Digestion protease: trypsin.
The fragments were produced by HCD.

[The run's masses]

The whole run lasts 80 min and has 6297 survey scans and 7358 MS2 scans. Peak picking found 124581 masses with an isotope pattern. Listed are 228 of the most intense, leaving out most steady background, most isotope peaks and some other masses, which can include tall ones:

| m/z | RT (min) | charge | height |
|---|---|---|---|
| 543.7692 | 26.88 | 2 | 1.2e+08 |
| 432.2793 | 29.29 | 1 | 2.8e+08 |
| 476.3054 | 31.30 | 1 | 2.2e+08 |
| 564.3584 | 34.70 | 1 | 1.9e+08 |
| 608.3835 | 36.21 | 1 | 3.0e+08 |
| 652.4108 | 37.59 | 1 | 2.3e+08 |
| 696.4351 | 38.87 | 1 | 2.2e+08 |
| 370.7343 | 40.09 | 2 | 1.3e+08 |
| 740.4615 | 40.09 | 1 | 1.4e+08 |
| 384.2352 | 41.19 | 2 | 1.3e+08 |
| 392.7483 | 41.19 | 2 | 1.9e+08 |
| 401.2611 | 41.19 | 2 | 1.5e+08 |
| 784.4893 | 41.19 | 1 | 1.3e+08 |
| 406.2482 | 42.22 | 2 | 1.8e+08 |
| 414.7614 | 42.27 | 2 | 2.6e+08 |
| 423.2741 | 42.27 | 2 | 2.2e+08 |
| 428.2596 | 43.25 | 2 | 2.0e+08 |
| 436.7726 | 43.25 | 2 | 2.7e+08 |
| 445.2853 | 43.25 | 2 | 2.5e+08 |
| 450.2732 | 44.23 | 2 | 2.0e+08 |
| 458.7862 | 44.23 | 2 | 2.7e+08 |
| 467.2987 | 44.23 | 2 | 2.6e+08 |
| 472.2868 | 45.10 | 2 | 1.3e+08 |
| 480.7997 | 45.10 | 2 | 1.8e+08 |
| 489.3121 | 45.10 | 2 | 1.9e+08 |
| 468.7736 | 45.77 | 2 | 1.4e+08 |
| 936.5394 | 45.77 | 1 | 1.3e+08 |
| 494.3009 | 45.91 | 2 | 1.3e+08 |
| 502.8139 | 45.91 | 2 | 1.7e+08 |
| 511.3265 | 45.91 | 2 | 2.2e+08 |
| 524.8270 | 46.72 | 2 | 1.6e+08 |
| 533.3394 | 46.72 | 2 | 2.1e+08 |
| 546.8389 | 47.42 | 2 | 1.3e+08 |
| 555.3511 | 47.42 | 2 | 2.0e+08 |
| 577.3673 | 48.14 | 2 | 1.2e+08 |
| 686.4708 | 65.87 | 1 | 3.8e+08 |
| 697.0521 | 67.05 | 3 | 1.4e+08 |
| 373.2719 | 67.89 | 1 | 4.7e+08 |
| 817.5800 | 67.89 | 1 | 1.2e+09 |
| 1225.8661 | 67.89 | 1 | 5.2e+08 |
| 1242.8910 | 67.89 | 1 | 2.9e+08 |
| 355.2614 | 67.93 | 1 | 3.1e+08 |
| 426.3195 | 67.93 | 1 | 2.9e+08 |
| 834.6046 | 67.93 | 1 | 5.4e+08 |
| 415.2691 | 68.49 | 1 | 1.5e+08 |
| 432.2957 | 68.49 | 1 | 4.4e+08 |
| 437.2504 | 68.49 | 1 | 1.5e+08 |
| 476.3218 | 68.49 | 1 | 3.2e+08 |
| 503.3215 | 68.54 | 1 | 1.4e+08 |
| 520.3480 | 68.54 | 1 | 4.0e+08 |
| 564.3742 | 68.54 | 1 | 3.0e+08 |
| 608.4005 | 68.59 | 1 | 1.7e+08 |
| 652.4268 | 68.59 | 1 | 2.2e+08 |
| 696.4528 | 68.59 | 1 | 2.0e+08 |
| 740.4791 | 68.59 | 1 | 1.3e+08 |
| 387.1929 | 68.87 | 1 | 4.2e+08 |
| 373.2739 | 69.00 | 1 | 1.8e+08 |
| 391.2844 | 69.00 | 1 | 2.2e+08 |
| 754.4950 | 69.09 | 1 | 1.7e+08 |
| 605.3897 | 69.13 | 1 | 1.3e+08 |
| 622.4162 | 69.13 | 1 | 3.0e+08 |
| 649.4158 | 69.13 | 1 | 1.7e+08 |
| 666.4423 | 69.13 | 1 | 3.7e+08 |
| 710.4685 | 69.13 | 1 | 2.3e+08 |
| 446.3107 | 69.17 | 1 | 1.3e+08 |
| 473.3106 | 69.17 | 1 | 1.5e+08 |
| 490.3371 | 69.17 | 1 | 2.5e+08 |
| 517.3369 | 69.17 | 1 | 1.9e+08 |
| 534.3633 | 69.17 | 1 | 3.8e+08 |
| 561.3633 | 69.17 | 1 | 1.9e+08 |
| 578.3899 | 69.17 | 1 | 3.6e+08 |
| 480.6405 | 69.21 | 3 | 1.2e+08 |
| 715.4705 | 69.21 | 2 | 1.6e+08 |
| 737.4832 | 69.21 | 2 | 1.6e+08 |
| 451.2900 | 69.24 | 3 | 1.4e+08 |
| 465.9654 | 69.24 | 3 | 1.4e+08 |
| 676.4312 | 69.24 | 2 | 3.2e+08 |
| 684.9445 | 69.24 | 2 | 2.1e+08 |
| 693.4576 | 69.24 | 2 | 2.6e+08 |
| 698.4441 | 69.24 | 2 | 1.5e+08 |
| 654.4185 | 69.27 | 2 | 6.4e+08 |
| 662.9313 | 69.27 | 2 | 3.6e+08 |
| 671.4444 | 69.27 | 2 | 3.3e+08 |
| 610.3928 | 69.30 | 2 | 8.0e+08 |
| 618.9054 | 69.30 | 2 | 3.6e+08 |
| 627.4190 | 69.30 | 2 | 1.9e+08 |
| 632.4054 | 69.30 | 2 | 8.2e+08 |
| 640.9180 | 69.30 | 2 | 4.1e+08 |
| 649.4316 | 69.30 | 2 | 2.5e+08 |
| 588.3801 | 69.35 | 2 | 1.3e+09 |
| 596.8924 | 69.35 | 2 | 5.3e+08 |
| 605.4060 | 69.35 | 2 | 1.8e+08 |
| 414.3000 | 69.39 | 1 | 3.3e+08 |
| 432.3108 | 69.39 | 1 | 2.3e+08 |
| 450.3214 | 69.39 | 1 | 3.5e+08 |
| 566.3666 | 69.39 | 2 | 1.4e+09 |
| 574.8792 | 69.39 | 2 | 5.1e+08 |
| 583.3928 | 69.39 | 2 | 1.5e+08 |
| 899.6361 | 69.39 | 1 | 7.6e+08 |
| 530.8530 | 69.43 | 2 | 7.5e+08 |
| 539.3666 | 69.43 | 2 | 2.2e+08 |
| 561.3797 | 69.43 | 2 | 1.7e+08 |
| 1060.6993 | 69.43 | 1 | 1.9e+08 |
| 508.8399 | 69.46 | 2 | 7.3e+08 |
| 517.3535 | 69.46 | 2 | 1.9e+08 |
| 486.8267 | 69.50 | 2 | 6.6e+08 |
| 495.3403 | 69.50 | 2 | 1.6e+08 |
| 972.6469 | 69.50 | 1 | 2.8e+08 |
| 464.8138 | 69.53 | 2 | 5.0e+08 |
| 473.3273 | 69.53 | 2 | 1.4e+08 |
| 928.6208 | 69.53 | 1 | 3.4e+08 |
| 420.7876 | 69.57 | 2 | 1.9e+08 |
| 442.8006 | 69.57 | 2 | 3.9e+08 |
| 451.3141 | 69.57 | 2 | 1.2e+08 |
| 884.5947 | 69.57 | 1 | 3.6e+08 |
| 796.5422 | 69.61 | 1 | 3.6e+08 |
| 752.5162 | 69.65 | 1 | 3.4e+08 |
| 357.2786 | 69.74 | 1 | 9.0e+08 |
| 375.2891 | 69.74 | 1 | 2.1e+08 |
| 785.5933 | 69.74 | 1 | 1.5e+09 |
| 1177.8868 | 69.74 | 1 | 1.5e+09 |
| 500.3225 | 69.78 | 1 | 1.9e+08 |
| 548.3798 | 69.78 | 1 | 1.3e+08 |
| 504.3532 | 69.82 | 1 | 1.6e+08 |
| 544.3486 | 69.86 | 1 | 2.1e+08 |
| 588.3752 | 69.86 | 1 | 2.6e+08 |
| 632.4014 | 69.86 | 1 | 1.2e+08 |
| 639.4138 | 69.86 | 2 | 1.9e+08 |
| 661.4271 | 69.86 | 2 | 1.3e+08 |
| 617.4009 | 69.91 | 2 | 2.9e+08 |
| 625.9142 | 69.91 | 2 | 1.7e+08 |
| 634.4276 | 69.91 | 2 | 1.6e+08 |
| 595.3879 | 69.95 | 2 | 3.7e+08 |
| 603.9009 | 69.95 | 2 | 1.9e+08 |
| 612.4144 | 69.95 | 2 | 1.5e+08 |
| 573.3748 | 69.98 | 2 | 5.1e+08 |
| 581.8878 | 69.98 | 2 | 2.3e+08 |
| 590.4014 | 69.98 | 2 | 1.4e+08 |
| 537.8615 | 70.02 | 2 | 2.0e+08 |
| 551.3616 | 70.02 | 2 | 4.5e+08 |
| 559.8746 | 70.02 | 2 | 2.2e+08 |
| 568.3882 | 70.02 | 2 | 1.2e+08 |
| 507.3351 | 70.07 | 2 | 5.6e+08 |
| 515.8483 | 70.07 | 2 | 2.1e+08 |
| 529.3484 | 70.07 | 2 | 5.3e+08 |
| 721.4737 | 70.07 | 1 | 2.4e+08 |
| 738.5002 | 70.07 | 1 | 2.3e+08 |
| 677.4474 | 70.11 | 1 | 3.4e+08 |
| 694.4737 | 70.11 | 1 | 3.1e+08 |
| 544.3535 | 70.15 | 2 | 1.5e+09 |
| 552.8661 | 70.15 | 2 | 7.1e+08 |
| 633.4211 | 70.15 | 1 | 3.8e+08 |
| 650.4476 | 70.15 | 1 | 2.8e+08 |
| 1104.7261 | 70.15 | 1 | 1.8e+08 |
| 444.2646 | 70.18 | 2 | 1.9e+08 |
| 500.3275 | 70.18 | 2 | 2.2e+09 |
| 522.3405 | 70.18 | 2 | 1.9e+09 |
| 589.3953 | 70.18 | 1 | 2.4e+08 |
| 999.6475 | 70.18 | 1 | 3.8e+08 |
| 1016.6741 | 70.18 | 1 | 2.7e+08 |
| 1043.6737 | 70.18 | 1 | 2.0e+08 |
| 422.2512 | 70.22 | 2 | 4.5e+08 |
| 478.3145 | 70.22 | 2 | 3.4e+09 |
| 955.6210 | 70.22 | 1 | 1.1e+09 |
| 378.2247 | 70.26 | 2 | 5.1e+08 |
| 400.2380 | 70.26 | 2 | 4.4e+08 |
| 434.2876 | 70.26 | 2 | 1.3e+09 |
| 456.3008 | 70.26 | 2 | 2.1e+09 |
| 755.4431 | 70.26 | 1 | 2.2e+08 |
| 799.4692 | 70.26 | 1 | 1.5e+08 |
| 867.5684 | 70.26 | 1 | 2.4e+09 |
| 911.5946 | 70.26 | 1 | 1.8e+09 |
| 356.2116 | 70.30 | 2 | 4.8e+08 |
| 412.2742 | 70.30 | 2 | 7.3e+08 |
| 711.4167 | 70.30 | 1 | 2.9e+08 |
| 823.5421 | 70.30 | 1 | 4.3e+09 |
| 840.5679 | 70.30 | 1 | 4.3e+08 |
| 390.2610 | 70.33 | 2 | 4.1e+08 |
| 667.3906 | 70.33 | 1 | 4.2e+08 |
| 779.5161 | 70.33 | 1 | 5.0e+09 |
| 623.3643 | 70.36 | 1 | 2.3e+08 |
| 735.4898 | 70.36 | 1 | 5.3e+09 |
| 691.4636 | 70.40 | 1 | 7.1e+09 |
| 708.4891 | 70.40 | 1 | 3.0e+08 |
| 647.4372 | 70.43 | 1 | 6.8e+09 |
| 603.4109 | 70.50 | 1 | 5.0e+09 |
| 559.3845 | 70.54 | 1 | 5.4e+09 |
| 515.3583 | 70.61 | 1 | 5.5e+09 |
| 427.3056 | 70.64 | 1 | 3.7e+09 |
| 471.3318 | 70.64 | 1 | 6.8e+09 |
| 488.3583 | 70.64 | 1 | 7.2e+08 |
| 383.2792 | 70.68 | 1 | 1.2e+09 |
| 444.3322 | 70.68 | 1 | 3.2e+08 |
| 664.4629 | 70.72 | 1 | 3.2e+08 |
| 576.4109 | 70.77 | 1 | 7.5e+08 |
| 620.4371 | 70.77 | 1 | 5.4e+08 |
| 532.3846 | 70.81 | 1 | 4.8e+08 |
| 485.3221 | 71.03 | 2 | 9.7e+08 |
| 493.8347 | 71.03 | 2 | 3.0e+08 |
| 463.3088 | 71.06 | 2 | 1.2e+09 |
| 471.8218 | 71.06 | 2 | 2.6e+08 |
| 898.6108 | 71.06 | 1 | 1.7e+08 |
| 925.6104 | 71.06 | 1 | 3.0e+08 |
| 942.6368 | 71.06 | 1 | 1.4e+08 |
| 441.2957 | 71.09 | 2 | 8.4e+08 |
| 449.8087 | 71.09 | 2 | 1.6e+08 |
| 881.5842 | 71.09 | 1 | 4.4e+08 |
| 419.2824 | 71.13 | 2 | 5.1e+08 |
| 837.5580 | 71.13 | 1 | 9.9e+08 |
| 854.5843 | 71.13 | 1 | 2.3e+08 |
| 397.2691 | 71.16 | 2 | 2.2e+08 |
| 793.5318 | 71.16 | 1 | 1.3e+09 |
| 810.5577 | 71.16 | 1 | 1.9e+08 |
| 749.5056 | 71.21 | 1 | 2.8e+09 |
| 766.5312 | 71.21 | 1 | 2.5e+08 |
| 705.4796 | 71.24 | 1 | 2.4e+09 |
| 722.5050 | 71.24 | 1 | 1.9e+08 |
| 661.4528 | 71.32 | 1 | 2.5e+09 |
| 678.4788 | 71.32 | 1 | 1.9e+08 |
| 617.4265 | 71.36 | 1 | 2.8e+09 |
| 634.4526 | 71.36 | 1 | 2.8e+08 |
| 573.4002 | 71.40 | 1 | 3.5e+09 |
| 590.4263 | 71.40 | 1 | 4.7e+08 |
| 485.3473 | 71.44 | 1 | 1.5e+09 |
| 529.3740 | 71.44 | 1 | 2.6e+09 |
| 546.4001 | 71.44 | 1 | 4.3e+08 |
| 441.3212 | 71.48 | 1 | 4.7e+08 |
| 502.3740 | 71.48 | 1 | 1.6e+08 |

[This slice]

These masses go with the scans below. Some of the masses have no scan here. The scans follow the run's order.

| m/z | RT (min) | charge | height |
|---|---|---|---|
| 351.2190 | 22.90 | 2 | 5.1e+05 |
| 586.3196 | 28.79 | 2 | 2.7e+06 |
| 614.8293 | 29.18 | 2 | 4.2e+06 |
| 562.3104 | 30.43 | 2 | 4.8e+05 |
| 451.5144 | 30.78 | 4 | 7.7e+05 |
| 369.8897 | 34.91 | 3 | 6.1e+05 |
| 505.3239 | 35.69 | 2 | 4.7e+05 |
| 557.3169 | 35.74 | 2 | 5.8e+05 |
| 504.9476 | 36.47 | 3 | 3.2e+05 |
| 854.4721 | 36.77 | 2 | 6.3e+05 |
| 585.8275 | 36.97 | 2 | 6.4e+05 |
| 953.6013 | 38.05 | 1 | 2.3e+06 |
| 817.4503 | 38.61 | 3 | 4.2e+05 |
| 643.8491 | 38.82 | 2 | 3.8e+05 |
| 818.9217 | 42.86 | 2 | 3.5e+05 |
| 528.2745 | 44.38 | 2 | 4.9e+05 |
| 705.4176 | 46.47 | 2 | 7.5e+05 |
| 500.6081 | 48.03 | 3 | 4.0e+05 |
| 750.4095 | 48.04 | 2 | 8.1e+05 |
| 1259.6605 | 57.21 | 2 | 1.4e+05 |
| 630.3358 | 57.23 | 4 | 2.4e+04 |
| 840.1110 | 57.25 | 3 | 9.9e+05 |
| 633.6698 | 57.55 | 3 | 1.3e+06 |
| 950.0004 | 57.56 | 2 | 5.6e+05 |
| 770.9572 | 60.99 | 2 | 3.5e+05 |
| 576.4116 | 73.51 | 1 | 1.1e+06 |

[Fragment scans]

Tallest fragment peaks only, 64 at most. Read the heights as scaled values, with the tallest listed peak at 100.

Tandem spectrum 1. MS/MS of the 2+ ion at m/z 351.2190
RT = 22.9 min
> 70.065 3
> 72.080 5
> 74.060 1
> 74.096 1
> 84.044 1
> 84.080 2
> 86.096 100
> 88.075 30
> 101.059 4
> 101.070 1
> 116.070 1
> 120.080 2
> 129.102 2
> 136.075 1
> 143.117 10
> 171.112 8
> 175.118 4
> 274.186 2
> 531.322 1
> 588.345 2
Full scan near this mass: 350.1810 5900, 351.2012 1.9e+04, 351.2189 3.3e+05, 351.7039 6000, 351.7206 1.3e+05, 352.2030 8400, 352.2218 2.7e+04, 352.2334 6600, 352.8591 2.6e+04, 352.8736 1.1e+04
Assigned peaks: 175.12 -> y1 +R, 274.19 -> y2 +V, 531.32 -> y5 +GSI, 588.35 -> y6 +G, 171.11 -> b2 +LG, 143.12 -> a2, 72.08 -> imm. V, 86.10 -> imm. L/I
Peptide call: LGGSIVR
Certainty: possible
Close rivals: none found

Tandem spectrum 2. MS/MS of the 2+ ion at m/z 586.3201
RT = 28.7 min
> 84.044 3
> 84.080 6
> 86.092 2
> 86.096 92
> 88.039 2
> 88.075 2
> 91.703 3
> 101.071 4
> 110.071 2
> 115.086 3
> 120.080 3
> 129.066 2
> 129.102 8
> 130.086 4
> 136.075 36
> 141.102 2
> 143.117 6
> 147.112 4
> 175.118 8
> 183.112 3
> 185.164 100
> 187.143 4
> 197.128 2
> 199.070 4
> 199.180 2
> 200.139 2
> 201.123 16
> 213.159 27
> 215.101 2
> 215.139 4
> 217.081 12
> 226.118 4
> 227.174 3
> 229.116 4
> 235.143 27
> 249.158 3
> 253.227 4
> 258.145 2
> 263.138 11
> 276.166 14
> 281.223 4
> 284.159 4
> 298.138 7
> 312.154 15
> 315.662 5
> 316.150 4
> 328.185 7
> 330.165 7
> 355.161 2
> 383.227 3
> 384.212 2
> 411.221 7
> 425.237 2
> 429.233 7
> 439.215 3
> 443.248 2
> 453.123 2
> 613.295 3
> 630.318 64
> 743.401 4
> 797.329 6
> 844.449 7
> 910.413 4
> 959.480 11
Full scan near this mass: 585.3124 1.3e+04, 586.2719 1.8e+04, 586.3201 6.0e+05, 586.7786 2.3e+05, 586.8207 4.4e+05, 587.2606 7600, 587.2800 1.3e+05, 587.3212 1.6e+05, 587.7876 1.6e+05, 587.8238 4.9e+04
Assigned peaks: 175.12 -> y1 +R, 276.17 -> y2 +T, 630.32 -> y5 +PQE, 315.66 -> y5^2, 743.40 -> y6 +L, 844.45 -> y7 +T, 959.48 -> y8 +D, 213.16 -> b2 +LV, 328.19 -> b3 +D, 429.23 -> b4 +T, 613.30 -> y5-NH3, 411.22 -> b4-H2O, 185.16 -> a2, 187.14 -> internal TL-CO, 197.13 -> internal TL-H2O, 199.07 -> internal DT-H2O, 215.10 -> internal VD, 215.14 -> internal TL, 217.08 -> internal DT, 226.12 -> internal PQ, 298.14 -> internal VDT-H2O, 312.15 -> internal DTL-H2O, 316.15 -> internal VDT, 330.17 -> internal DTL, 355.16 -> internal PQE, 84.04 -> imm. E-H2O, 86.10 -> imm. L/I, 88.04 -> imm. D, 101.07 -> imm. Q
Peptide call: LVDTLPQETR
Certainty: confident
Close rivals: none found

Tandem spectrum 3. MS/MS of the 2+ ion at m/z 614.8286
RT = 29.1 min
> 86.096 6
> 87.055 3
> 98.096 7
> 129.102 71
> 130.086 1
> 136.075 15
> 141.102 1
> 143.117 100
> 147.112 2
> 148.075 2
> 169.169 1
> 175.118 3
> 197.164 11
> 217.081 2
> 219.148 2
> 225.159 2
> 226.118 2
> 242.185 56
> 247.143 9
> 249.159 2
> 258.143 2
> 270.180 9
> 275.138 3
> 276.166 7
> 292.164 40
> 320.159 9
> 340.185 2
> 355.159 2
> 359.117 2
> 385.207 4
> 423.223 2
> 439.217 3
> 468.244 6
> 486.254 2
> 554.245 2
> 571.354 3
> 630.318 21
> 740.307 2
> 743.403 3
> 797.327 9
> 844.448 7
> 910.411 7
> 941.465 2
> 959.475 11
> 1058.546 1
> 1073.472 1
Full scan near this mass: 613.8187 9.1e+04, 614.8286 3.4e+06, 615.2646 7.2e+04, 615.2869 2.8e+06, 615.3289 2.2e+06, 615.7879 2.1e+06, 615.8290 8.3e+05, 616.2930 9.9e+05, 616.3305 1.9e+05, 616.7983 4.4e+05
Relative to scan 2, this peptide measures about 57.02 Da heavier. The peaks in common include that scan's y1, y2, y5, y6, y7 and y8. Moved by the same mass: scan 2's b2 to 270.18, b3 to 385.21, b4 to 486.25.
Assigned peaks: 175.12 -> y1 +R, 276.17 -> y2 +T, 630.32 -> y5 +PQE, 743.40 -> y6 +L, 844.45 -> y7 +T, 959.48 -> y8 +D, 1058.55 -> y9 +V, 270.18 -> b2 +[+57.0215]-LV, 385.21 -> b3 +D, 486.25 -> b4 +T, 941.47 -> y8-H2O, 468.24 -> b4-H2O, 143.12 -> a1, 242.19 -> a2, 217.08 -> internal DT, 226.12 -> internal PQ, 355.16 -> internal PQE, 86.10 -> imm. L/I
Peptide call: [+57.0215]-LVDTLPQETR
Certainty: probable
Close rivals: none found

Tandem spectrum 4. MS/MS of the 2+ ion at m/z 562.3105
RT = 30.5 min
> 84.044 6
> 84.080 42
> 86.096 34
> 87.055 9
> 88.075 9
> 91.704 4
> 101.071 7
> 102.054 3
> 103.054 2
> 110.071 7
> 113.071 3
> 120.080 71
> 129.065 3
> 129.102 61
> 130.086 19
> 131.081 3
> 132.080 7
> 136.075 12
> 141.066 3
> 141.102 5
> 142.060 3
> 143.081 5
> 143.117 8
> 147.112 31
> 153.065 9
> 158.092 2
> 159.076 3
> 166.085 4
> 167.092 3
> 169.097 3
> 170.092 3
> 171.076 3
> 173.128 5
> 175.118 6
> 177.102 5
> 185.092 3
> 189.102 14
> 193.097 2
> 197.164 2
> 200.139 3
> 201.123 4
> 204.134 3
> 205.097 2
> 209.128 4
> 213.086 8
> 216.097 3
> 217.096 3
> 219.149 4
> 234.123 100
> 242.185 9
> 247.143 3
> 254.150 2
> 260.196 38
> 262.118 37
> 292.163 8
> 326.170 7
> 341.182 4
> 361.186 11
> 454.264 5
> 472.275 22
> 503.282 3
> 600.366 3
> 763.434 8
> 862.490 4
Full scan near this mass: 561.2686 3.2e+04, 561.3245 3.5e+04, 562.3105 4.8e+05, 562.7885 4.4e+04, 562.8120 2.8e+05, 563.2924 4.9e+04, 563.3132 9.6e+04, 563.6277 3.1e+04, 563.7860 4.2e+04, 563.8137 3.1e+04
Assigned peaks: 147.11 -> y1 +K, 260.20 -> y2 +L, 472.28 -> y4 +PD, 600.37 -> y5 +K, 763.43 -> y6 +Y, 262.12 -> b2 +[+57.0215]-GF, 361.19 -> b3 +V, 129.10 -> y1-H2O, 130.09 -> y1-NH3, 242.19 -> y2-H2O, 454.26 -> y4-H2O, 87.06 -> a1, 234.12 -> a2, 185.09 -> internal PD-CO, 213.09 -> internal PD, 219.15 -> internal FV-CO, 247.14 -> internal FV, 292.16 -> internal YK, 326.17 -> internal PDL, 341.18 -> internal KPD, 84.08 -> imm. K-NH3, 86.10 -> imm. L/I, 120.08 -> imm. F, 136.08 -> imm. Y
Peptide call: [+57.0215]-GFVYKPDLK
Certainty: likely
Close rivals: none found

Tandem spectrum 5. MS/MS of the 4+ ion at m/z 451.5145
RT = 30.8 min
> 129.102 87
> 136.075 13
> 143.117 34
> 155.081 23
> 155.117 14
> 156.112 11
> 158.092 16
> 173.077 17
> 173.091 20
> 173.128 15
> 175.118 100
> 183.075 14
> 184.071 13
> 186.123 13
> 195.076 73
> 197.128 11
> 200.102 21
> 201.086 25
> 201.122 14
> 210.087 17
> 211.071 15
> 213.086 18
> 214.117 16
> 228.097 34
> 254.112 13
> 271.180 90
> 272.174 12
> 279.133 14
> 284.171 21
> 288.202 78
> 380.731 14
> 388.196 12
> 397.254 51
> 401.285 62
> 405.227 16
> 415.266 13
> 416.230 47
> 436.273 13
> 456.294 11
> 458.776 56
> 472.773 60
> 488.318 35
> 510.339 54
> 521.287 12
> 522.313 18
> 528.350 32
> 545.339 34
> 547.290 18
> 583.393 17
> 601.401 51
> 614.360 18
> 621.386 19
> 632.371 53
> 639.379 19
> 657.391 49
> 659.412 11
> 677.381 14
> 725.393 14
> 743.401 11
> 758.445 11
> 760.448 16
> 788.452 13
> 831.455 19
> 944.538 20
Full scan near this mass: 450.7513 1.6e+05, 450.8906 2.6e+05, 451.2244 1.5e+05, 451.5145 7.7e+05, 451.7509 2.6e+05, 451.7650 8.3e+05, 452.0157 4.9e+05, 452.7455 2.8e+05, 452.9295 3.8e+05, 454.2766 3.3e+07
Assigned peaks: 175.12 -> y1 +R, 288.20 -> y2 +I, 401.29 -> y3 +I, 488.32 -> y4 +S, 545.34 -> y5 +G, 632.37 -> y6 +S, 214.12 -> b2 +[+57.0215]-VG, 521.29 -> b5 +GHL, 677.38 -> b6 +R, 831.46 -> b8 +PG, 416.23 -> b8^2, 944.54 -> b9 +I, 472.77 -> b9^2, 158.09 -> y1-NH3, 614.36 -> y6-H2O, 743.40 -> y7-NH3, 758.45 -> y14-NH3^2, 129.10 -> a1, 186.12 -> a2, 155.08 -> internal PG, 173.13 -> internal SI-CO, 201.12 -> internal SI
Peptide call: [+57.0215]-VGGHLRPGIVQSGSIIR
Certainty: possible
Close rivals: VGGH[+57.0215]LRPGIVQSGSIIR (unlikely)
The peaks do not settle the modification site.

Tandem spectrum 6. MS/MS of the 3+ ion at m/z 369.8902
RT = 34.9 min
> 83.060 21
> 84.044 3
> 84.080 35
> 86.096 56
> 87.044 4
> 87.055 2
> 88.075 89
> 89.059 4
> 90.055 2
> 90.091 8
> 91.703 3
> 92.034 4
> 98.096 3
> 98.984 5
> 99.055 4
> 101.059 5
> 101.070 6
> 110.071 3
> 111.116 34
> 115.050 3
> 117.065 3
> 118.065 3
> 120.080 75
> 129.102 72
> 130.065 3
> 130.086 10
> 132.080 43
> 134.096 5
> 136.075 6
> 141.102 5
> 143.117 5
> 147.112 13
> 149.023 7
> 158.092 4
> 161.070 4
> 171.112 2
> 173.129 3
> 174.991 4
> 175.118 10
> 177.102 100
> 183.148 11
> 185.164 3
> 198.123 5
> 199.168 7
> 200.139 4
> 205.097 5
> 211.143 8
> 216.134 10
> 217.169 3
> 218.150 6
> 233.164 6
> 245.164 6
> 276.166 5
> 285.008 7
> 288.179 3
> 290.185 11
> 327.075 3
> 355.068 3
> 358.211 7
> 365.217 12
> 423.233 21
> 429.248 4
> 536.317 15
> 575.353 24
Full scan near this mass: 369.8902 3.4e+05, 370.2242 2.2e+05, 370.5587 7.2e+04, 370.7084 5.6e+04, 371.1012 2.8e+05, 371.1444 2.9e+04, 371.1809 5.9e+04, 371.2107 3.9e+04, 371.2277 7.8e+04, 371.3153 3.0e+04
Assigned peaks: 147.11 -> y1 +K, 218.15 -> y2 +A, 365.22 -> y3 +F, 575.35 -> y5 +PI, 288.18 -> y5^2, 205.10 -> b1 +[+57.0215]-F, 129.10 -> y1-H2O, 130.09 -> y1-NH3, 200.14 -> y2-H2O, 177.10 -> a1, 290.19 -> a2, 358.21 -> internal PIF, 429.25 -> internal PIFA, 84.08 -> imm. K-NH3, 86.10 -> imm. L/I, 120.08 -> imm. F
Peptide call: [+57.0215]-FLSKPIFAK
Certainty: likely
Close rivals: none found

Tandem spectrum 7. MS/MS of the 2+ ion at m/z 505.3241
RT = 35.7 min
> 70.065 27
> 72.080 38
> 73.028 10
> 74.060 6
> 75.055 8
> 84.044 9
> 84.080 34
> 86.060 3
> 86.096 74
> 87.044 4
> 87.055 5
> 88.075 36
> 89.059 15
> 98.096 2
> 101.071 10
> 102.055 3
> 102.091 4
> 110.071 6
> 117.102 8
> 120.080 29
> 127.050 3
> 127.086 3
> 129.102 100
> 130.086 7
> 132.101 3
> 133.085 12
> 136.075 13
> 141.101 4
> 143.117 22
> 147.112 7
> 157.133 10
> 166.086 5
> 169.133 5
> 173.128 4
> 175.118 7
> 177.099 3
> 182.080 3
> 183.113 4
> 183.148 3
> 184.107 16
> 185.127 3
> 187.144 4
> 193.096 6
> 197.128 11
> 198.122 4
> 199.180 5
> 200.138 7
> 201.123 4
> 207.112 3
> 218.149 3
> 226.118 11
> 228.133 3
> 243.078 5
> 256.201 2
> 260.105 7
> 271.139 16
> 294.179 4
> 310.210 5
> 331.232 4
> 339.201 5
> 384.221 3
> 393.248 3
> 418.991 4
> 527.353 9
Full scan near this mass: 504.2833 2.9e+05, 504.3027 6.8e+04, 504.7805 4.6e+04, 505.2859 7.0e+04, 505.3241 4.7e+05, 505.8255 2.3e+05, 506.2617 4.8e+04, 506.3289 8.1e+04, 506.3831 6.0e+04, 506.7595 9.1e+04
Assigned peaks: 147.11 -> y1 +K, 218.15 -> y2 +A, 331.23 -> y3 +I, 527.35 -> y5 +PV, 271.14 -> b2 +[+57.0215]-VN, 384.22 -> b3 +I, 130.09 -> y1-NH3, 200.14 -> y2-H2O, 201.12 -> y2-NH3, 129.10 -> a1, 157.13 -> internal IA-CO, 169.13 -> internal VP-CO, 185.13 -> internal IA, 197.13 -> internal VP, 228.13 -> internal NI, 310.21 -> internal IVP, 70.07 -> imm. P, 72.08 -> imm. V, 84.08 -> imm. K-NH3, 86.10 -> imm. L/I, 87.06 -> imm. N
Peptide call: [+57.0215]-VNIVPVIAK
Certainty: likely
Close rivals: none found

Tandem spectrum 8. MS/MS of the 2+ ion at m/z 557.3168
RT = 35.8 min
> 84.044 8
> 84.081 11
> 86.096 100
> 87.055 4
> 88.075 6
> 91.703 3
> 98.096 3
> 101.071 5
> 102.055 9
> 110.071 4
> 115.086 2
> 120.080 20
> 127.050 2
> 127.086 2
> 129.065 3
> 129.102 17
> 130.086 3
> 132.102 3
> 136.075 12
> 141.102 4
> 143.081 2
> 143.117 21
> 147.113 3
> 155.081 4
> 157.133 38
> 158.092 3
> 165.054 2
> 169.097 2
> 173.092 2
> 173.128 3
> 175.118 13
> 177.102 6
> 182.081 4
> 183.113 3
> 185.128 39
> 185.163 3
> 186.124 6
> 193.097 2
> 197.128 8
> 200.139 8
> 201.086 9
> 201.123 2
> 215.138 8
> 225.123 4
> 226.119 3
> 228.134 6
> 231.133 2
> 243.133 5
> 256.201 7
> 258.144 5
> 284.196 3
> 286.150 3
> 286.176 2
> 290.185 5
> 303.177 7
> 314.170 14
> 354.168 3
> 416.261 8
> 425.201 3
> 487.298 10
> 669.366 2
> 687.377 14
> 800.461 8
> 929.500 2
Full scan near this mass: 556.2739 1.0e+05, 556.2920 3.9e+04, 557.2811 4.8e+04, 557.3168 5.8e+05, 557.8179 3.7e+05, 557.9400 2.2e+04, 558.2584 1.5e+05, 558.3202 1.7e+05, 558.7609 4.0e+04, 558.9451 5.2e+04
Assigned peaks: 175.12 -> y1 +R, 303.18 -> y2 +Q, 416.26 -> y3 +L, 487.30 -> y4 +A, 687.38 -> y6 +EA, 800.46 -> y7 +L, 929.50 -> y8 +E, 185.13 -> b2 +LA, 314.17 -> b3 +E, 158.09 -> y1-NH3, 286.15 -> y2-NH3, 669.37 -> y6-H2O, 157.13 -> a2, 286.18 -> a3, 115.09 -> internal AA-CO, 143.08 -> internal AA, 173.09 -> internal AE-CO, 201.09 -> internal AE, 215.14 -> internal EL-CO, 225.12 -> internal EL-H2O, 243.13 -> internal EL, 84.04 -> imm. E-H2O, 86.10 -> imm. L/I, 101.07 -> imm. Q, 102.06 -> imm. E
Peptide call: LAELEAALQR
Certainty: confident
Close rivals: none found

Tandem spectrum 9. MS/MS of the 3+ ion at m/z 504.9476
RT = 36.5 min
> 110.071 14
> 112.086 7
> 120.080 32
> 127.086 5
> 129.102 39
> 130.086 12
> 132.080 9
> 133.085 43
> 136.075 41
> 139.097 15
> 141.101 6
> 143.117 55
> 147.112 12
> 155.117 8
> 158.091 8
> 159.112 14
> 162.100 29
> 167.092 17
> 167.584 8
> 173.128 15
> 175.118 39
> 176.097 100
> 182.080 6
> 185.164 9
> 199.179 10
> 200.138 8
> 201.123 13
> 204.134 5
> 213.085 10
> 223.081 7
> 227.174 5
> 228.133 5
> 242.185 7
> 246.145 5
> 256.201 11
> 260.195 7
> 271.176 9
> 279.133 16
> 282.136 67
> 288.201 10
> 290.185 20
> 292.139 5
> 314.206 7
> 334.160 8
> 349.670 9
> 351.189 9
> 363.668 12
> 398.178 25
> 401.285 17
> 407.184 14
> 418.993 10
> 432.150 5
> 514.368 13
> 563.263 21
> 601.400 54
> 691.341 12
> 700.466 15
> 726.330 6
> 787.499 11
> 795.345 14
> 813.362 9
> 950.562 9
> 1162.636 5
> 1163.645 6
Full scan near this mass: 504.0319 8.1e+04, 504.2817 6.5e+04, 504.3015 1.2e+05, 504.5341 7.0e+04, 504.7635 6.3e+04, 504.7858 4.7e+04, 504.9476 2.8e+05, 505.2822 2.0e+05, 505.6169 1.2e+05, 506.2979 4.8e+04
Assigned peaks: 175.12 -> y1 +R, 288.20 -> y2 +L, 401.29 -> y3 +L, 514.37 -> y4 +L, 601.40 -> y5 +S, 700.47 -> y6 +V, 787.50 -> y7 +S, 950.56 -> y8 +Y, 1162.64 -> y10 +PD, 351.19 -> b2 +[+57.0215]-RH, 176.10 -> b2^2, 563.26 -> b4 +PD, 282.14 -> b4^2, 726.33 -> b5 +Y, 363.67 -> b5^2, 813.36 -> b6 +S, 407.18 -> b6^2, 158.09 -> y1-NH3, 271.18 -> y2-NH3, 334.16 -> b2-NH3, 167.09 -> b2-H2O^2, 167.58 -> b2-NH3^2, 795.35 -> b6-H2O, 398.18 -> b6-H2O^2, 173.13 -> internal SL-CO, 199.18 -> internal LL-CO, 201.12 -> internal SL, 213.09 -> internal PD, 227.17 -> internal LL, 314.21 -> internal SLL, 110.07 -> imm. H, 112.09 -> imm. R-NH3, 136.08 -> imm. Y, 1163.65 -> y10+i
Peptide call: [+57.0215]-RHPDYSVSLLLR
Certainty: likely
Close rivals: RH[+57.0215]PDYSVSLLLR (unlikely)
The peaks do not settle the modification site.

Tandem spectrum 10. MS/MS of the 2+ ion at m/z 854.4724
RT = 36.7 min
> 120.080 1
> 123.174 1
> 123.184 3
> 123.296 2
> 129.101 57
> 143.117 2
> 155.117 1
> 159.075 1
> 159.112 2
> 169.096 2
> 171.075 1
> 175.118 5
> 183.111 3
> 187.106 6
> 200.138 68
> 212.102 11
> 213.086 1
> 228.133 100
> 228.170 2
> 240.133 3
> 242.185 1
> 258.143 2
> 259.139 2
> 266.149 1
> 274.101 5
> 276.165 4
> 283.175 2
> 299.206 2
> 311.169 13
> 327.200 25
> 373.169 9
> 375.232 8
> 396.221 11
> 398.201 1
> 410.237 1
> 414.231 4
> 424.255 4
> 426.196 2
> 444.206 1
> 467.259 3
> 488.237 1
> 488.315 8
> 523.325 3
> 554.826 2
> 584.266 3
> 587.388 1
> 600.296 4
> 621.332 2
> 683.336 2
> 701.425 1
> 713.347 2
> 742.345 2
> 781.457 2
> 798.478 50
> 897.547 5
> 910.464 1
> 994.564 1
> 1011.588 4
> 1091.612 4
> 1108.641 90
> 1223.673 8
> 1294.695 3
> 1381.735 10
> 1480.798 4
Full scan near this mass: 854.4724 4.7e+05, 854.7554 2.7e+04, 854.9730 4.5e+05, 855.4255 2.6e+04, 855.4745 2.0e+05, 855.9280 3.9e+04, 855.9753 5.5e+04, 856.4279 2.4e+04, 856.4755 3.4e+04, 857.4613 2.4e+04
Assigned peaks: 175.12 -> y1 +R, 276.17 -> y2 +T, 375.23 -> y3 +V, 488.32 -> y4 +I, 587.39 -> y5 +V, 701.43 -> y6 +N, 798.48 -> y7 +P, 897.55 -> y8 +V, 1011.59 -> y9 +N, 1108.64 -> y10 +P, 554.83 -> y10^2, 1223.67 -> y11 +D, 1294.70 -> y12 +A, 1381.74 -> y13 +S, 1480.80 -> y14 +V, 228.13 -> b2 +[+57.0215]-VA, 327.20 -> b3 +V, 414.23 -> b4 +S, 600.30 -> b6 +AD, 910.46 -> b9 +PNV, 259.14 -> y2-NH3, 781.46 -> y7-NH3, 994.56 -> y9-NH3, 1091.61 -> y10-NH3, 396.22 -> b4-H2O, 467.26 -> b5-H2O, 129.10 -> a1, 200.14 -> a2, 299.21 -> a3, 159.08 -> internal SA, 159.11 -> internal VS-CO, 169.10 -> internal VS-H2O, 187.11 -> internal VS, 212.10 -> internal PN, 213.09 -> internal DP, 240.13 -> internal AVS-H2O, 258.14 -> internal AVS, 274.10 -> internal SAD, 311.17 -> internal PNV, 373.17 -> internal VSAD, 410.24 -> internal VPNV, 424.26 -> internal PNVI, 426.20 -> internal DPNV, 621.33 -> internal PNVPNV
Peptide call: [+57.0215]-VAVSADPNVPNVIVTR
Certainty: likely
Close rivals: none found

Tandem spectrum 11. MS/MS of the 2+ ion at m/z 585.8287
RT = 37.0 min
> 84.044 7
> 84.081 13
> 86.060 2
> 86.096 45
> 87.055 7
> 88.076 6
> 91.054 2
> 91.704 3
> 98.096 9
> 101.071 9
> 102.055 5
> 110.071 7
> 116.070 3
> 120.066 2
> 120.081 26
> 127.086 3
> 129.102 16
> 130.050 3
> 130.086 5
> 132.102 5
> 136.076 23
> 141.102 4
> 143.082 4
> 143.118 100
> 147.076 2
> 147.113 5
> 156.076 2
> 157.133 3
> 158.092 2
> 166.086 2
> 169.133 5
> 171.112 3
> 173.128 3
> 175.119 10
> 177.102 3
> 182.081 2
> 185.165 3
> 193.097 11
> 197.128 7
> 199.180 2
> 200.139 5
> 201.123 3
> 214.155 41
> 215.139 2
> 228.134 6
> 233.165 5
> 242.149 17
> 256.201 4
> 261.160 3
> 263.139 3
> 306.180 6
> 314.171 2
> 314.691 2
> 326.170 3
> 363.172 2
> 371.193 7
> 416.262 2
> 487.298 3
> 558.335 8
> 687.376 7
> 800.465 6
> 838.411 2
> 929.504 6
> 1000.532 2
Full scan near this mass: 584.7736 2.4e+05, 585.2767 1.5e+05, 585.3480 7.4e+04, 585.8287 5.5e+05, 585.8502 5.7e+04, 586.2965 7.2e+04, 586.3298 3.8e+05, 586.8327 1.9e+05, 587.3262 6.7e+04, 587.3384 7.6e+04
Compared with scan 8, this peptide measures about 57.02 Da heavier. Shared peaks include that scan's y1, y3, y4, y6, y7 and y8. Moved by the same mass: scan 8's b2 to 242.15, b3 to 371.19.
Assigned peaks: 175.12 -> y1 +R, 416.26 -> y3 +LQ, 487.30 -> y4 +A, 558.34 -> y5 +A, 687.38 -> y6 +E, 800.47 -> y7 +L, 929.50 -> y8 +E, 1000.53 -> y9 +A, 171.11 -> b1 +[+57.0215]-L, 242.15 -> b2 +A, 371.19 -> b3 +E, 158.09 -> y1-NH3, 143.12 -> a1, 214.16 -> a2, 143.08 -> internal AA, 314.17 -> internal AEL, 84.04 -> imm. E-H2O, 86.10 -> imm. L/I, 101.07 -> imm. Q, 102.06 -> imm. E
Peptide call: [+57.0215]-LAELEAALQR
Certainty: probable
Close rivals: none found

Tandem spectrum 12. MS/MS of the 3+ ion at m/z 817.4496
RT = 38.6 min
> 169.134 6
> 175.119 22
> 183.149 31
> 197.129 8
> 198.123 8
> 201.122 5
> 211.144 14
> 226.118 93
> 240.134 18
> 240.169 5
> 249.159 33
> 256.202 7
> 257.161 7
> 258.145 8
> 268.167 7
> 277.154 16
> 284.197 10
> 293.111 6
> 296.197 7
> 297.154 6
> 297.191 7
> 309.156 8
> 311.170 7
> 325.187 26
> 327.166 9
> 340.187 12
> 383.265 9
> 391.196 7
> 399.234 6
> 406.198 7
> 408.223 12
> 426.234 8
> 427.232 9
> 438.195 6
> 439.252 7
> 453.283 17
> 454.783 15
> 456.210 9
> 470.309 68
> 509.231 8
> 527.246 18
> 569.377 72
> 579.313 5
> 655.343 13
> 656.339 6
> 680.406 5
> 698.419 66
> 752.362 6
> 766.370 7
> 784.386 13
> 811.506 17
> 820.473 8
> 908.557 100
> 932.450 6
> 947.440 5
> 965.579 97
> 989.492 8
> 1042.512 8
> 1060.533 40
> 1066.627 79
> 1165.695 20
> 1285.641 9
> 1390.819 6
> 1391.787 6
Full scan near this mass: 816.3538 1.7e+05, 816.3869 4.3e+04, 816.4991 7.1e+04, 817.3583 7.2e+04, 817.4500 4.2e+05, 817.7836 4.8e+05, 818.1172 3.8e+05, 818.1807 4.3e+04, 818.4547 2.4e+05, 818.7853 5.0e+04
Assigned peaks: 175.12 -> y1 +R, 470.31 -> y4 +PVV, 569.38 -> y5 +V, 698.42 -> y6 +E, 811.51 -> y7 +I, 908.56 -> y8 +P, 454.78 -> y8^2, 965.58 -> y9 +G, 1066.63 -> y10 +T, 1165.70 -> y11 +V, 277.15 -> b2 +IY, 406.20 -> b3 +E, 989.49 -> b8, 1060.53 -> b9 +A, 1285.64 -> b11 +PQ, 257.16 -> y2-NH3, 453.28 -> y4-NH3, 680.41 -> y6-H2O, 1042.51 -> b9-H2O, 249.16 -> a2, 169.13 -> internal VP-CO, 183.15 -> internal PI-CO, 197.13 -> internal VP, 198.12 -> internal PQ-CO, 201.12 -> internal VT, 211.14 -> internal PI, 226.12 -> internal PQ, 240.13 -> internal EK-H2O, 258.15 -> internal EK, 268.17 -> internal GPI, 293.11 -> internal YE, 296.20 -> internal VPV, 297.15 -> internal APQ, 309.16 -> internal PQT-H2O, 325.19 -> internal PQV, 327.17 -> internal PQT, 340.19 -> internal PIE, 426.23 -> internal PQVT, 439.25 -> internal PIEV, 456.21 -> internal PQTE, 527.25 -> internal PQTEA
Peptide call: IYEKPQTEAPQVTGPIEVPVVR
Certainty: confident
Close rivals: none found

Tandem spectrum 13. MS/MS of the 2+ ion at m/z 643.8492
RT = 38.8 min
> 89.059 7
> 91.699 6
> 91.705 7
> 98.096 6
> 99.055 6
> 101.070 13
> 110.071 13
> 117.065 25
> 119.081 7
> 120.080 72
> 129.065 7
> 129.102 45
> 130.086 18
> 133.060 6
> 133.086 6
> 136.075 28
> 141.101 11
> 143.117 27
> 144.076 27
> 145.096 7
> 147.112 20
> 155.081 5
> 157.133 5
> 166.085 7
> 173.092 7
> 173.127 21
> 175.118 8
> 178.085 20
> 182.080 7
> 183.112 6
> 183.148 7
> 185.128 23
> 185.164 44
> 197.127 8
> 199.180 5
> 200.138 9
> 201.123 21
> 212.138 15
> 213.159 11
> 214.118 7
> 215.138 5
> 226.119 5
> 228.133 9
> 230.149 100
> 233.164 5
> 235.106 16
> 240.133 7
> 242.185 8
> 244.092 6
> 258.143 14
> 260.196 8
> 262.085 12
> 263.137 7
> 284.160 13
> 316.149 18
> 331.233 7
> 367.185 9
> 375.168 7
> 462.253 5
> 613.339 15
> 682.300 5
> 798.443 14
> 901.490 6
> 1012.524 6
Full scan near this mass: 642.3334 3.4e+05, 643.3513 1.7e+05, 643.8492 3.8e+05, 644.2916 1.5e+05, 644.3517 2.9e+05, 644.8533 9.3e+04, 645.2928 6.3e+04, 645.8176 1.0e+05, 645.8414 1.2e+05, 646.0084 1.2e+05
Assigned peaks: 147.11 -> y1 +K, 260.20 -> y2 +L, 331.23 -> y3 +A, 901.49 -> y8, 258.14 -> b2 +[+57.0215]-SI, 129.10 -> y1-H2O, 130.09 -> y1-NH3, 242.19 -> y2-H2O, 1012.52 -> y9-NH3, 240.13 -> b2-H2O, 117.07 -> a1, 230.15 -> a2, 101.07 -> imm. Q
Peptide call: [+57.0215]-SIQDIENVALK
Certainty: likely
Close rivals: none found

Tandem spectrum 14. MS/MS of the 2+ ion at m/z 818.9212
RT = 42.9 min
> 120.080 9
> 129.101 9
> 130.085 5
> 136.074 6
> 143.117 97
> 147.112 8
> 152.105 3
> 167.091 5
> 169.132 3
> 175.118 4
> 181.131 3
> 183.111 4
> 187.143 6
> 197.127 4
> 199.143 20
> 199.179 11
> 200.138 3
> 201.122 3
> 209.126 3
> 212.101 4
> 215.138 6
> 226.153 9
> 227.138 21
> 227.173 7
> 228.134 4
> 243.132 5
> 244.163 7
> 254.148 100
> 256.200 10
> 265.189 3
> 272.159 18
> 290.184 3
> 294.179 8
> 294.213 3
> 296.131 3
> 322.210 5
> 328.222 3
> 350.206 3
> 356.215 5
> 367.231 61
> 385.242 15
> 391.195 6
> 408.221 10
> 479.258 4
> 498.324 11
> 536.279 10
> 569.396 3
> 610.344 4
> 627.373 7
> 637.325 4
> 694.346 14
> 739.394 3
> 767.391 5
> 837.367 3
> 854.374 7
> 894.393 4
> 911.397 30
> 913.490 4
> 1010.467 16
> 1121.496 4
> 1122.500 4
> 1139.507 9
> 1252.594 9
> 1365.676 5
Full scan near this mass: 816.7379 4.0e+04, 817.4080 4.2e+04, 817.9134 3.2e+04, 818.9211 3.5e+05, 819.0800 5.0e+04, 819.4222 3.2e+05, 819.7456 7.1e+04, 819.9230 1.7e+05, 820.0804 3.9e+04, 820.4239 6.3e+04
Assigned peaks: 147.11 -> y1 +K, 294.18 -> y2 +F, 408.22 -> y3 +N, 479.26 -> y4 +A, 536.28 -> y5 +G, 637.33 -> y6 +T, 694.35 -> y7 +G, 854.37 -> y8 +C[+57.0215], 911.40 -> y9 +G, 1010.47 -> y10 +V, 1139.51 -> y11 +E, 1252.59 -> y12 +L, 1365.68 -> y13 +L, 272.16 -> b2 +[+57.0215]-LT, 385.24 -> b3 +L, 498.32 -> b4 +L, 627.37 -> b5 +E, 129.10 -> y1-H2O, 130.09 -> y1-NH3, 391.20 -> y3-NH3, 1121.50 -> y11-H2O, 254.15 -> b2-H2O, 367.23 -> b3-H2O, 143.12 -> a1, 244.16 -> a2, 187.14 -> internal TL-CO, 197.13 -> internal TL-H2O, 199.18 -> internal LL-CO, 215.14 -> internal TL, 227.17 -> internal LL, 243.13 -> internal LE, 328.22 -> internal TLL, 356.22 -> internal LLE, 120.08 -> imm. F, 1122.50 -> y11-H2O+i
Peptide call: [+57.0215]-LTLLEVGC[+57.0215]GTGANFK
Certainty: likely
Close rivals: none found

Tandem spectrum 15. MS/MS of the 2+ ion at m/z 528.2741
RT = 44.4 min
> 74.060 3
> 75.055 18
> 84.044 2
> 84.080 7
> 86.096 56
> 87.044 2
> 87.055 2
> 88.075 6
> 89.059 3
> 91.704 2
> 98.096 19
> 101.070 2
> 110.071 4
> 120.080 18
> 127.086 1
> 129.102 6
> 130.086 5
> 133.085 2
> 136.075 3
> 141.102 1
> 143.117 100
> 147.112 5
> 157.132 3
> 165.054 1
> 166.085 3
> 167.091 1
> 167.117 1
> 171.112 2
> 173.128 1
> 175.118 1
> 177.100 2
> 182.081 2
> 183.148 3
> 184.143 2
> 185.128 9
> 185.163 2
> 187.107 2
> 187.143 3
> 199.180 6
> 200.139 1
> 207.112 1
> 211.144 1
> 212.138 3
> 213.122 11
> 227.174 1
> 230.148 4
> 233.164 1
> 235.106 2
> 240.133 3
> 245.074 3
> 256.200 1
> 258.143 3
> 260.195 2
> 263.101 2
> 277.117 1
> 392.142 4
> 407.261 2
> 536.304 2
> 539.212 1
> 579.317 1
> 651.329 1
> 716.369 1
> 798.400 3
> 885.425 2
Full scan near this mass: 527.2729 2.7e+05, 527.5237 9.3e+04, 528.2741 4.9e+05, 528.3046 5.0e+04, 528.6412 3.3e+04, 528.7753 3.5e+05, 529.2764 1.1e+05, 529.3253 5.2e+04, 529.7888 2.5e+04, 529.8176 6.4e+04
Assigned peaks: 147.11 -> y1 +K, 260.20 -> y2 +I, 407.26 -> y3 +F, 536.30 -> y4 +E, 651.33 -> y5 +D, 798.40 -> y6 +F, 885.43 -> y7 +S, 171.11 -> b1 +[+57.0215]-I, 258.14 -> b2 +S, 129.10 -> y1-H2O, 130.09 -> y1-NH3, 240.13 -> b2-H2O, 143.12 -> a1, 230.15 -> a2, 207.11 -> internal SF-CO, 235.11 -> internal SF, 245.07 -> internal DE, 263.10 -> internal FD, 277.12 -> internal EF, 392.14 -> internal FDE, 539.21 -> internal FDEF, 84.04 -> imm. E-H2O, 84.08 -> imm. K-NH3, 86.10 -> imm. L/I, 120.08 -> imm. F
Peptide call: [+57.0215]-ISFDEFIK
Certainty: likely
Close rivals: none found

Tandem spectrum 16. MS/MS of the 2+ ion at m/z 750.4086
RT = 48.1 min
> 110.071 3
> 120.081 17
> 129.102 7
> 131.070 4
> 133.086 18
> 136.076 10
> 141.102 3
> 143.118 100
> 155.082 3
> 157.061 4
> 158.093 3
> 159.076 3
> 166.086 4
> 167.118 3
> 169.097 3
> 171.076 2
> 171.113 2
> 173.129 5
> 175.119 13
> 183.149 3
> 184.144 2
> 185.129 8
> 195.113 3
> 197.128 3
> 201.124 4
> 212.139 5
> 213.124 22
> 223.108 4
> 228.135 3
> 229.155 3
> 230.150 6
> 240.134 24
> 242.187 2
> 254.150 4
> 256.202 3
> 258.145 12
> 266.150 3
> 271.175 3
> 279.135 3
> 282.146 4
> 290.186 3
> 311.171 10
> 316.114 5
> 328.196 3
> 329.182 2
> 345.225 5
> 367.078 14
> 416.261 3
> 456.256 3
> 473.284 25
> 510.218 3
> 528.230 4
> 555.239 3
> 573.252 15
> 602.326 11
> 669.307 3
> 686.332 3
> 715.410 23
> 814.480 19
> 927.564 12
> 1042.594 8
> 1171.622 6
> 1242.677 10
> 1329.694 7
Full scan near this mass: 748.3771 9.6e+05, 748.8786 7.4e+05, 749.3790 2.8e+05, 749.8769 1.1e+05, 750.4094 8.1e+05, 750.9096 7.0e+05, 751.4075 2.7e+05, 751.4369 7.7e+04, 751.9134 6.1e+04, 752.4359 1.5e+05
Assigned peaks: 175.12 -> y1 +R, 345.23 -> y3 +GL, 416.26 -> y4 +A, 473.28 -> y5 +G, 602.33 -> y6 +E, 715.41 -> y7 +L, 814.48 -> y8 +V, 927.56 -> y9 +L, 1042.59 -> y10 +D, 1171.62 -> y11 +E, 1242.68 -> y12 +A, 1329.69 -> y13 +S, 171.11 -> b1 +[+57.0215]-L, 258.15 -> b2 +S, 329.18 -> b3 +A, 573.25 -> b5 +ED, 686.33 -> b6 +L, 158.09 -> y1-NH3, 271.18 -> y2-NH3, 328.20 -> y3-NH3, 456.26 -> y5-NH3, 240.13 -> b2-H2O, 311.17 -> b3-H2O, 555.24 -> b5-H2O, 143.12 -> a1, 230.15 -> a2, 159.08 -> internal SA, 316.11 -> internal AED
Peptide call: [+57.0215]-LSAEDLVLEGAGLR
Certainty: probable
Close rivals: none found

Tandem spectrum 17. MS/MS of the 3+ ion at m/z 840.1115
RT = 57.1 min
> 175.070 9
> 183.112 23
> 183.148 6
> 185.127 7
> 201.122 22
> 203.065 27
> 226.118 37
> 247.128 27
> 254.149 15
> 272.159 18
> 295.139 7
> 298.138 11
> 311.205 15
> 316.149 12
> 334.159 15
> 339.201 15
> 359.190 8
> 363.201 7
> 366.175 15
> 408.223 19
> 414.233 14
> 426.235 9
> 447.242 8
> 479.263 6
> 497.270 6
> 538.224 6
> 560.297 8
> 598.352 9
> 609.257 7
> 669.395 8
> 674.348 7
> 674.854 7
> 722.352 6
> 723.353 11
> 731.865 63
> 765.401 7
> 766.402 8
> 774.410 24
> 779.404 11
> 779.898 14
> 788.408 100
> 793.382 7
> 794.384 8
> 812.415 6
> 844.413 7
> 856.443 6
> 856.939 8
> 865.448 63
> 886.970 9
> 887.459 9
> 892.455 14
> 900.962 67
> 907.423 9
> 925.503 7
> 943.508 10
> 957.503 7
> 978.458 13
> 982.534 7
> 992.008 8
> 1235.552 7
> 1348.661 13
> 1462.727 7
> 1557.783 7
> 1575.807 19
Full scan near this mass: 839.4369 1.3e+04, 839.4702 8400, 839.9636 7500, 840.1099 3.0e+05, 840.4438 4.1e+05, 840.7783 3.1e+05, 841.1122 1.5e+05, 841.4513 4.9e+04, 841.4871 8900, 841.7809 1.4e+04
Assigned peaks: 247.13 -> y2 +DL, 334.16 -> y3 +S, 447.24 -> y4 +L, 943.51 -> y10, 414.23 -> b4, 598.35 -> b6 +AL, 669.40 -> b7 +A, 925.50 -> b10 +NAA, 982.53 -> b11 +G, 560.30 -> b12^2 +H, 674.35 -> b14^2 +LD, 1462.73 -> b15 +D, 731.87 -> b15^2, 1575.81 -> b16 +L, 788.41 -> b16^2, 865.45 -> b18^2 +PG, 900.96 -> b19^2 +A, 957.50 -> b20^2 +L, 316.15 -> y3-H2O, 766.40 -> b8-NH3, 723.35 -> b15-NH3^2, 1557.78 -> b16-H2O, 779.40 -> b16-H2O^2, 779.90 -> b16-NH3^2, 856.44 -> b18-H2O^2, 856.94 -> b18-NH3^2, 892.46 -> b19-NH3^2, 992.01 -> b21-H2O^2, 175.07 -> internal SD-CO, 183.11 -> internal LS-H2O, 185.13 -> internal AL, 201.12 -> internal LS, 203.07 -> internal SD, 226.12 -> internal PGA, 254.15 -> internal ALS-H2O, 272.16 -> internal ALS, 339.20 -> internal LPGA, 359.19 -> internal SALS, 366.18 -> internal HLD, 426.24 -> internal PGALS, 497.27 -> internal PGALSA, 674.85 -> b14^2+i
Peptide call: KVADALANAAGHLDDLPGALSALSDL
Certainty: confident
Close rivals: none found

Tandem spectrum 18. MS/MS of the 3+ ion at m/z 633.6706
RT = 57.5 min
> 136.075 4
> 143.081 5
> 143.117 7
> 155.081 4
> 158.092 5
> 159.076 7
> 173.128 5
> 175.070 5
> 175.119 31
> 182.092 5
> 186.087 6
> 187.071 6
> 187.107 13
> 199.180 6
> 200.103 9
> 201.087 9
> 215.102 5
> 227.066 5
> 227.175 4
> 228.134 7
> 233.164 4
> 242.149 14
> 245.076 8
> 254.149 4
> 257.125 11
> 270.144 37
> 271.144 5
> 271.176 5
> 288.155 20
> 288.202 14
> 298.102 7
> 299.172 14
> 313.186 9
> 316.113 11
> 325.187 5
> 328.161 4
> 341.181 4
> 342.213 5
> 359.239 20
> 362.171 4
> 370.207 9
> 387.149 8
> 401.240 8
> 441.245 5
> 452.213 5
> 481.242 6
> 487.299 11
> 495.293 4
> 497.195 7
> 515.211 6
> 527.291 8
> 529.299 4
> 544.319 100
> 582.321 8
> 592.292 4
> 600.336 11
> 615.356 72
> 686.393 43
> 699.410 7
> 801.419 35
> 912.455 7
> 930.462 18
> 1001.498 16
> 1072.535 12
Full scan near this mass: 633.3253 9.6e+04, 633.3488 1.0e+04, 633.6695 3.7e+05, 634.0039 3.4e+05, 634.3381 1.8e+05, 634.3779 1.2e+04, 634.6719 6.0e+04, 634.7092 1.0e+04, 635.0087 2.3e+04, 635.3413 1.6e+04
Assigned peaks: 175.12 -> y1 +R, 288.20 -> y2 +L, 359.24 -> y3 +A, 487.30 -> y4 +Q, 544.32 -> y5 +G, 615.36 -> y6 +A, 686.39 -> y7 +A, 801.42 -> y8 +D, 930.46 -> y9 +E, 1001.50 -> y10 +A, 1072.54 -> y11 +A, 175.07 -> b2 +SS, 288.16 -> b3 +I, 401.24 -> b4 +L, 529.30 -> b5 +Q, 600.34 -> b6 +A, 158.09 -> y1-NH3, 271.18 -> y2-NH3, 342.21 -> y3-NH3, 527.29 -> y5-NH3, 912.46 -> y9-H2O, 592.29 -> y12-NH3^2, 270.14 -> b3-H2O, 582.32 -> b6-H2O, 143.08 -> internal AA, 159.08 -> internal DA-CO, 186.09 -> internal GQ, 187.07 -> internal DA, 199.18 -> internal IL-CO, 200.10 -> internal QA, 201.09 -> internal AE, 227.07 -> internal ED-H2O, 227.18 -> internal IL, 228.13 -> internal VQ, 242.15 -> internal LQ, 245.08 -> internal ED, 257.13 -> internal AGQ, 298.10 -> internal AED-H2O, 299.17 -> internal QAV, 313.19 -> internal LQA, 316.11 -> internal AED, 328.16 -> internal AAGQ, 370.21 -> internal AVQA, 387.15 -> internal AAED
Peptide call: SSILQAVQAAEDAAGQALR
Certainty: confident
Close rivals: none found

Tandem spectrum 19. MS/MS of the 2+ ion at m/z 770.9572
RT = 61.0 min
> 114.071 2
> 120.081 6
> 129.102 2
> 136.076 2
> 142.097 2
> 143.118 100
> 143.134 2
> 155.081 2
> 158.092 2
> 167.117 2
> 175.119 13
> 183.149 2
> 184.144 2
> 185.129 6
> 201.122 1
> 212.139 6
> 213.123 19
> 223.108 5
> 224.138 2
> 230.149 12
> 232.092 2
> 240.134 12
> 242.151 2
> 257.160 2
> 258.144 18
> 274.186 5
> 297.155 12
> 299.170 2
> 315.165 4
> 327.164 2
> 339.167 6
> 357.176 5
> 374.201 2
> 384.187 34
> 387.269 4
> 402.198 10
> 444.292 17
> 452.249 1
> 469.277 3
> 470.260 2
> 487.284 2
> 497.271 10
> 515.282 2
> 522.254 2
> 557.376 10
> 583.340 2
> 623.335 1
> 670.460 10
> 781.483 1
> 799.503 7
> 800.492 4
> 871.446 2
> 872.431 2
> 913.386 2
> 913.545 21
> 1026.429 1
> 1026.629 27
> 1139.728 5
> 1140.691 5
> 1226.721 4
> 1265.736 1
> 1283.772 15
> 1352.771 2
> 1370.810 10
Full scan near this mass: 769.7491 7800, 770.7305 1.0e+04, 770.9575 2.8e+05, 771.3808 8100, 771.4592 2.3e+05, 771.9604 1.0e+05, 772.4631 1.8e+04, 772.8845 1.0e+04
Assigned peaks: 175.12 -> y1 +R, 274.19 -> y2 +V, 387.27 -> y3 +L, 444.29 -> y4 +G, 557.38 -> y5 +I, 670.46 -> y6 +L, 799.50 -> y7 +E, 913.55 -> y8 +N, 1026.63 -> y9 +L, 1283.77 -> y12 +GSI, 1370.81 -> y13 +S, 258.14 -> b2 +[+57.0215]-IS, 315.17 -> b3 +G, 402.20 -> b4 +S, 515.28 -> b5 +I, 871.45 -> b8 +LNE, 158.09 -> y1-NH3, 257.16 -> y2-NH3, 240.13 -> b2-H2O, 297.16 -> b3-H2O, 384.19 -> b4-H2O, 497.27 -> b5-H2O, 143.12 -> a1, 230.15 -> a2, 374.20 -> a4, 487.28 -> a5, 201.12 -> internal SI, 232.09 -> internal SGS, 339.17 -> internal LNE-H2O, 357.18 -> internal LNE, 470.26 -> internal ILNE
Peptide call: [+57.0215]-ISGSILNELIGLVR
Certainty: likely
Close rivals: none found

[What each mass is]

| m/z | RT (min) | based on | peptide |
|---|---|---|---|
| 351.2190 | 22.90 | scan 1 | LGGSIVR (uncertain) |
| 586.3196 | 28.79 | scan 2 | LVDTLPQETR |
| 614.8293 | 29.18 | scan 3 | [+57.0215]-LVDTLPQETR |
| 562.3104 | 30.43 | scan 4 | [+57.0215]-GFVYKPDLK (uncertain) |
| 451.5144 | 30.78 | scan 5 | [+57.0215]-VGGHLRPGIVQSGSIIR (uncertain) |
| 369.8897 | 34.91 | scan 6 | [+57.0215]-FLSKPIFAK (uncertain) |
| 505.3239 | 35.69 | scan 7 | [+57.0215]-VNIVPVIAK (uncertain) |
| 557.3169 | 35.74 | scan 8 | LAELEAALQR |
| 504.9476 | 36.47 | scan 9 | [+57.0215]-RHPDYSVSLLLR (uncertain) |
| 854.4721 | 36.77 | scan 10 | [+57.0215]-VAVSADPNVPNVIVTR (uncertain) |
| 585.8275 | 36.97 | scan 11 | [+57.0215]-LAELEAALQR |
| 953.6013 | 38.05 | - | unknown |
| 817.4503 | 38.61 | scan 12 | IYEKPQTEAPQVTGPIEVPVVR |
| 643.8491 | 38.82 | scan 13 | [+57.0215]-SIQDIENVALK (uncertain) |
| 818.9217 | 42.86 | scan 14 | [+57.0215]-LTLLEVGC[+57.0215]GTGANFK (uncertain) |
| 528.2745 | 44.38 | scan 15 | [+57.0215]-ISFDEFIK (uncertain) |
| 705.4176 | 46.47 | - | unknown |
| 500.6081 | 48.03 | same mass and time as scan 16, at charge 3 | [+57.0215]-LSAEDLVLEGAGLR |
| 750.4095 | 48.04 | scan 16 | [+57.0215]-LSAEDLVLEGAGLR |
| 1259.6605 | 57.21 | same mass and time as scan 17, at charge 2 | KVADALANAAGHLDDLPGALSALSDL |
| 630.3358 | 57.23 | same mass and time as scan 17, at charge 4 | KVADALANAAGHLDDLPGALSALSDL |
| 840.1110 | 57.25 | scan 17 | KVADALANAAGHLDDLPGALSALSDL |
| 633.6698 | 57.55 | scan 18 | SSILQAVQAAEDAAGQALR |
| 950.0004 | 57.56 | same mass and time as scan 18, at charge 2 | SSILQAVQAAEDAAGQALR |
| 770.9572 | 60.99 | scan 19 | [+57.0215]-ISGSILNELIGLVR (uncertain) |
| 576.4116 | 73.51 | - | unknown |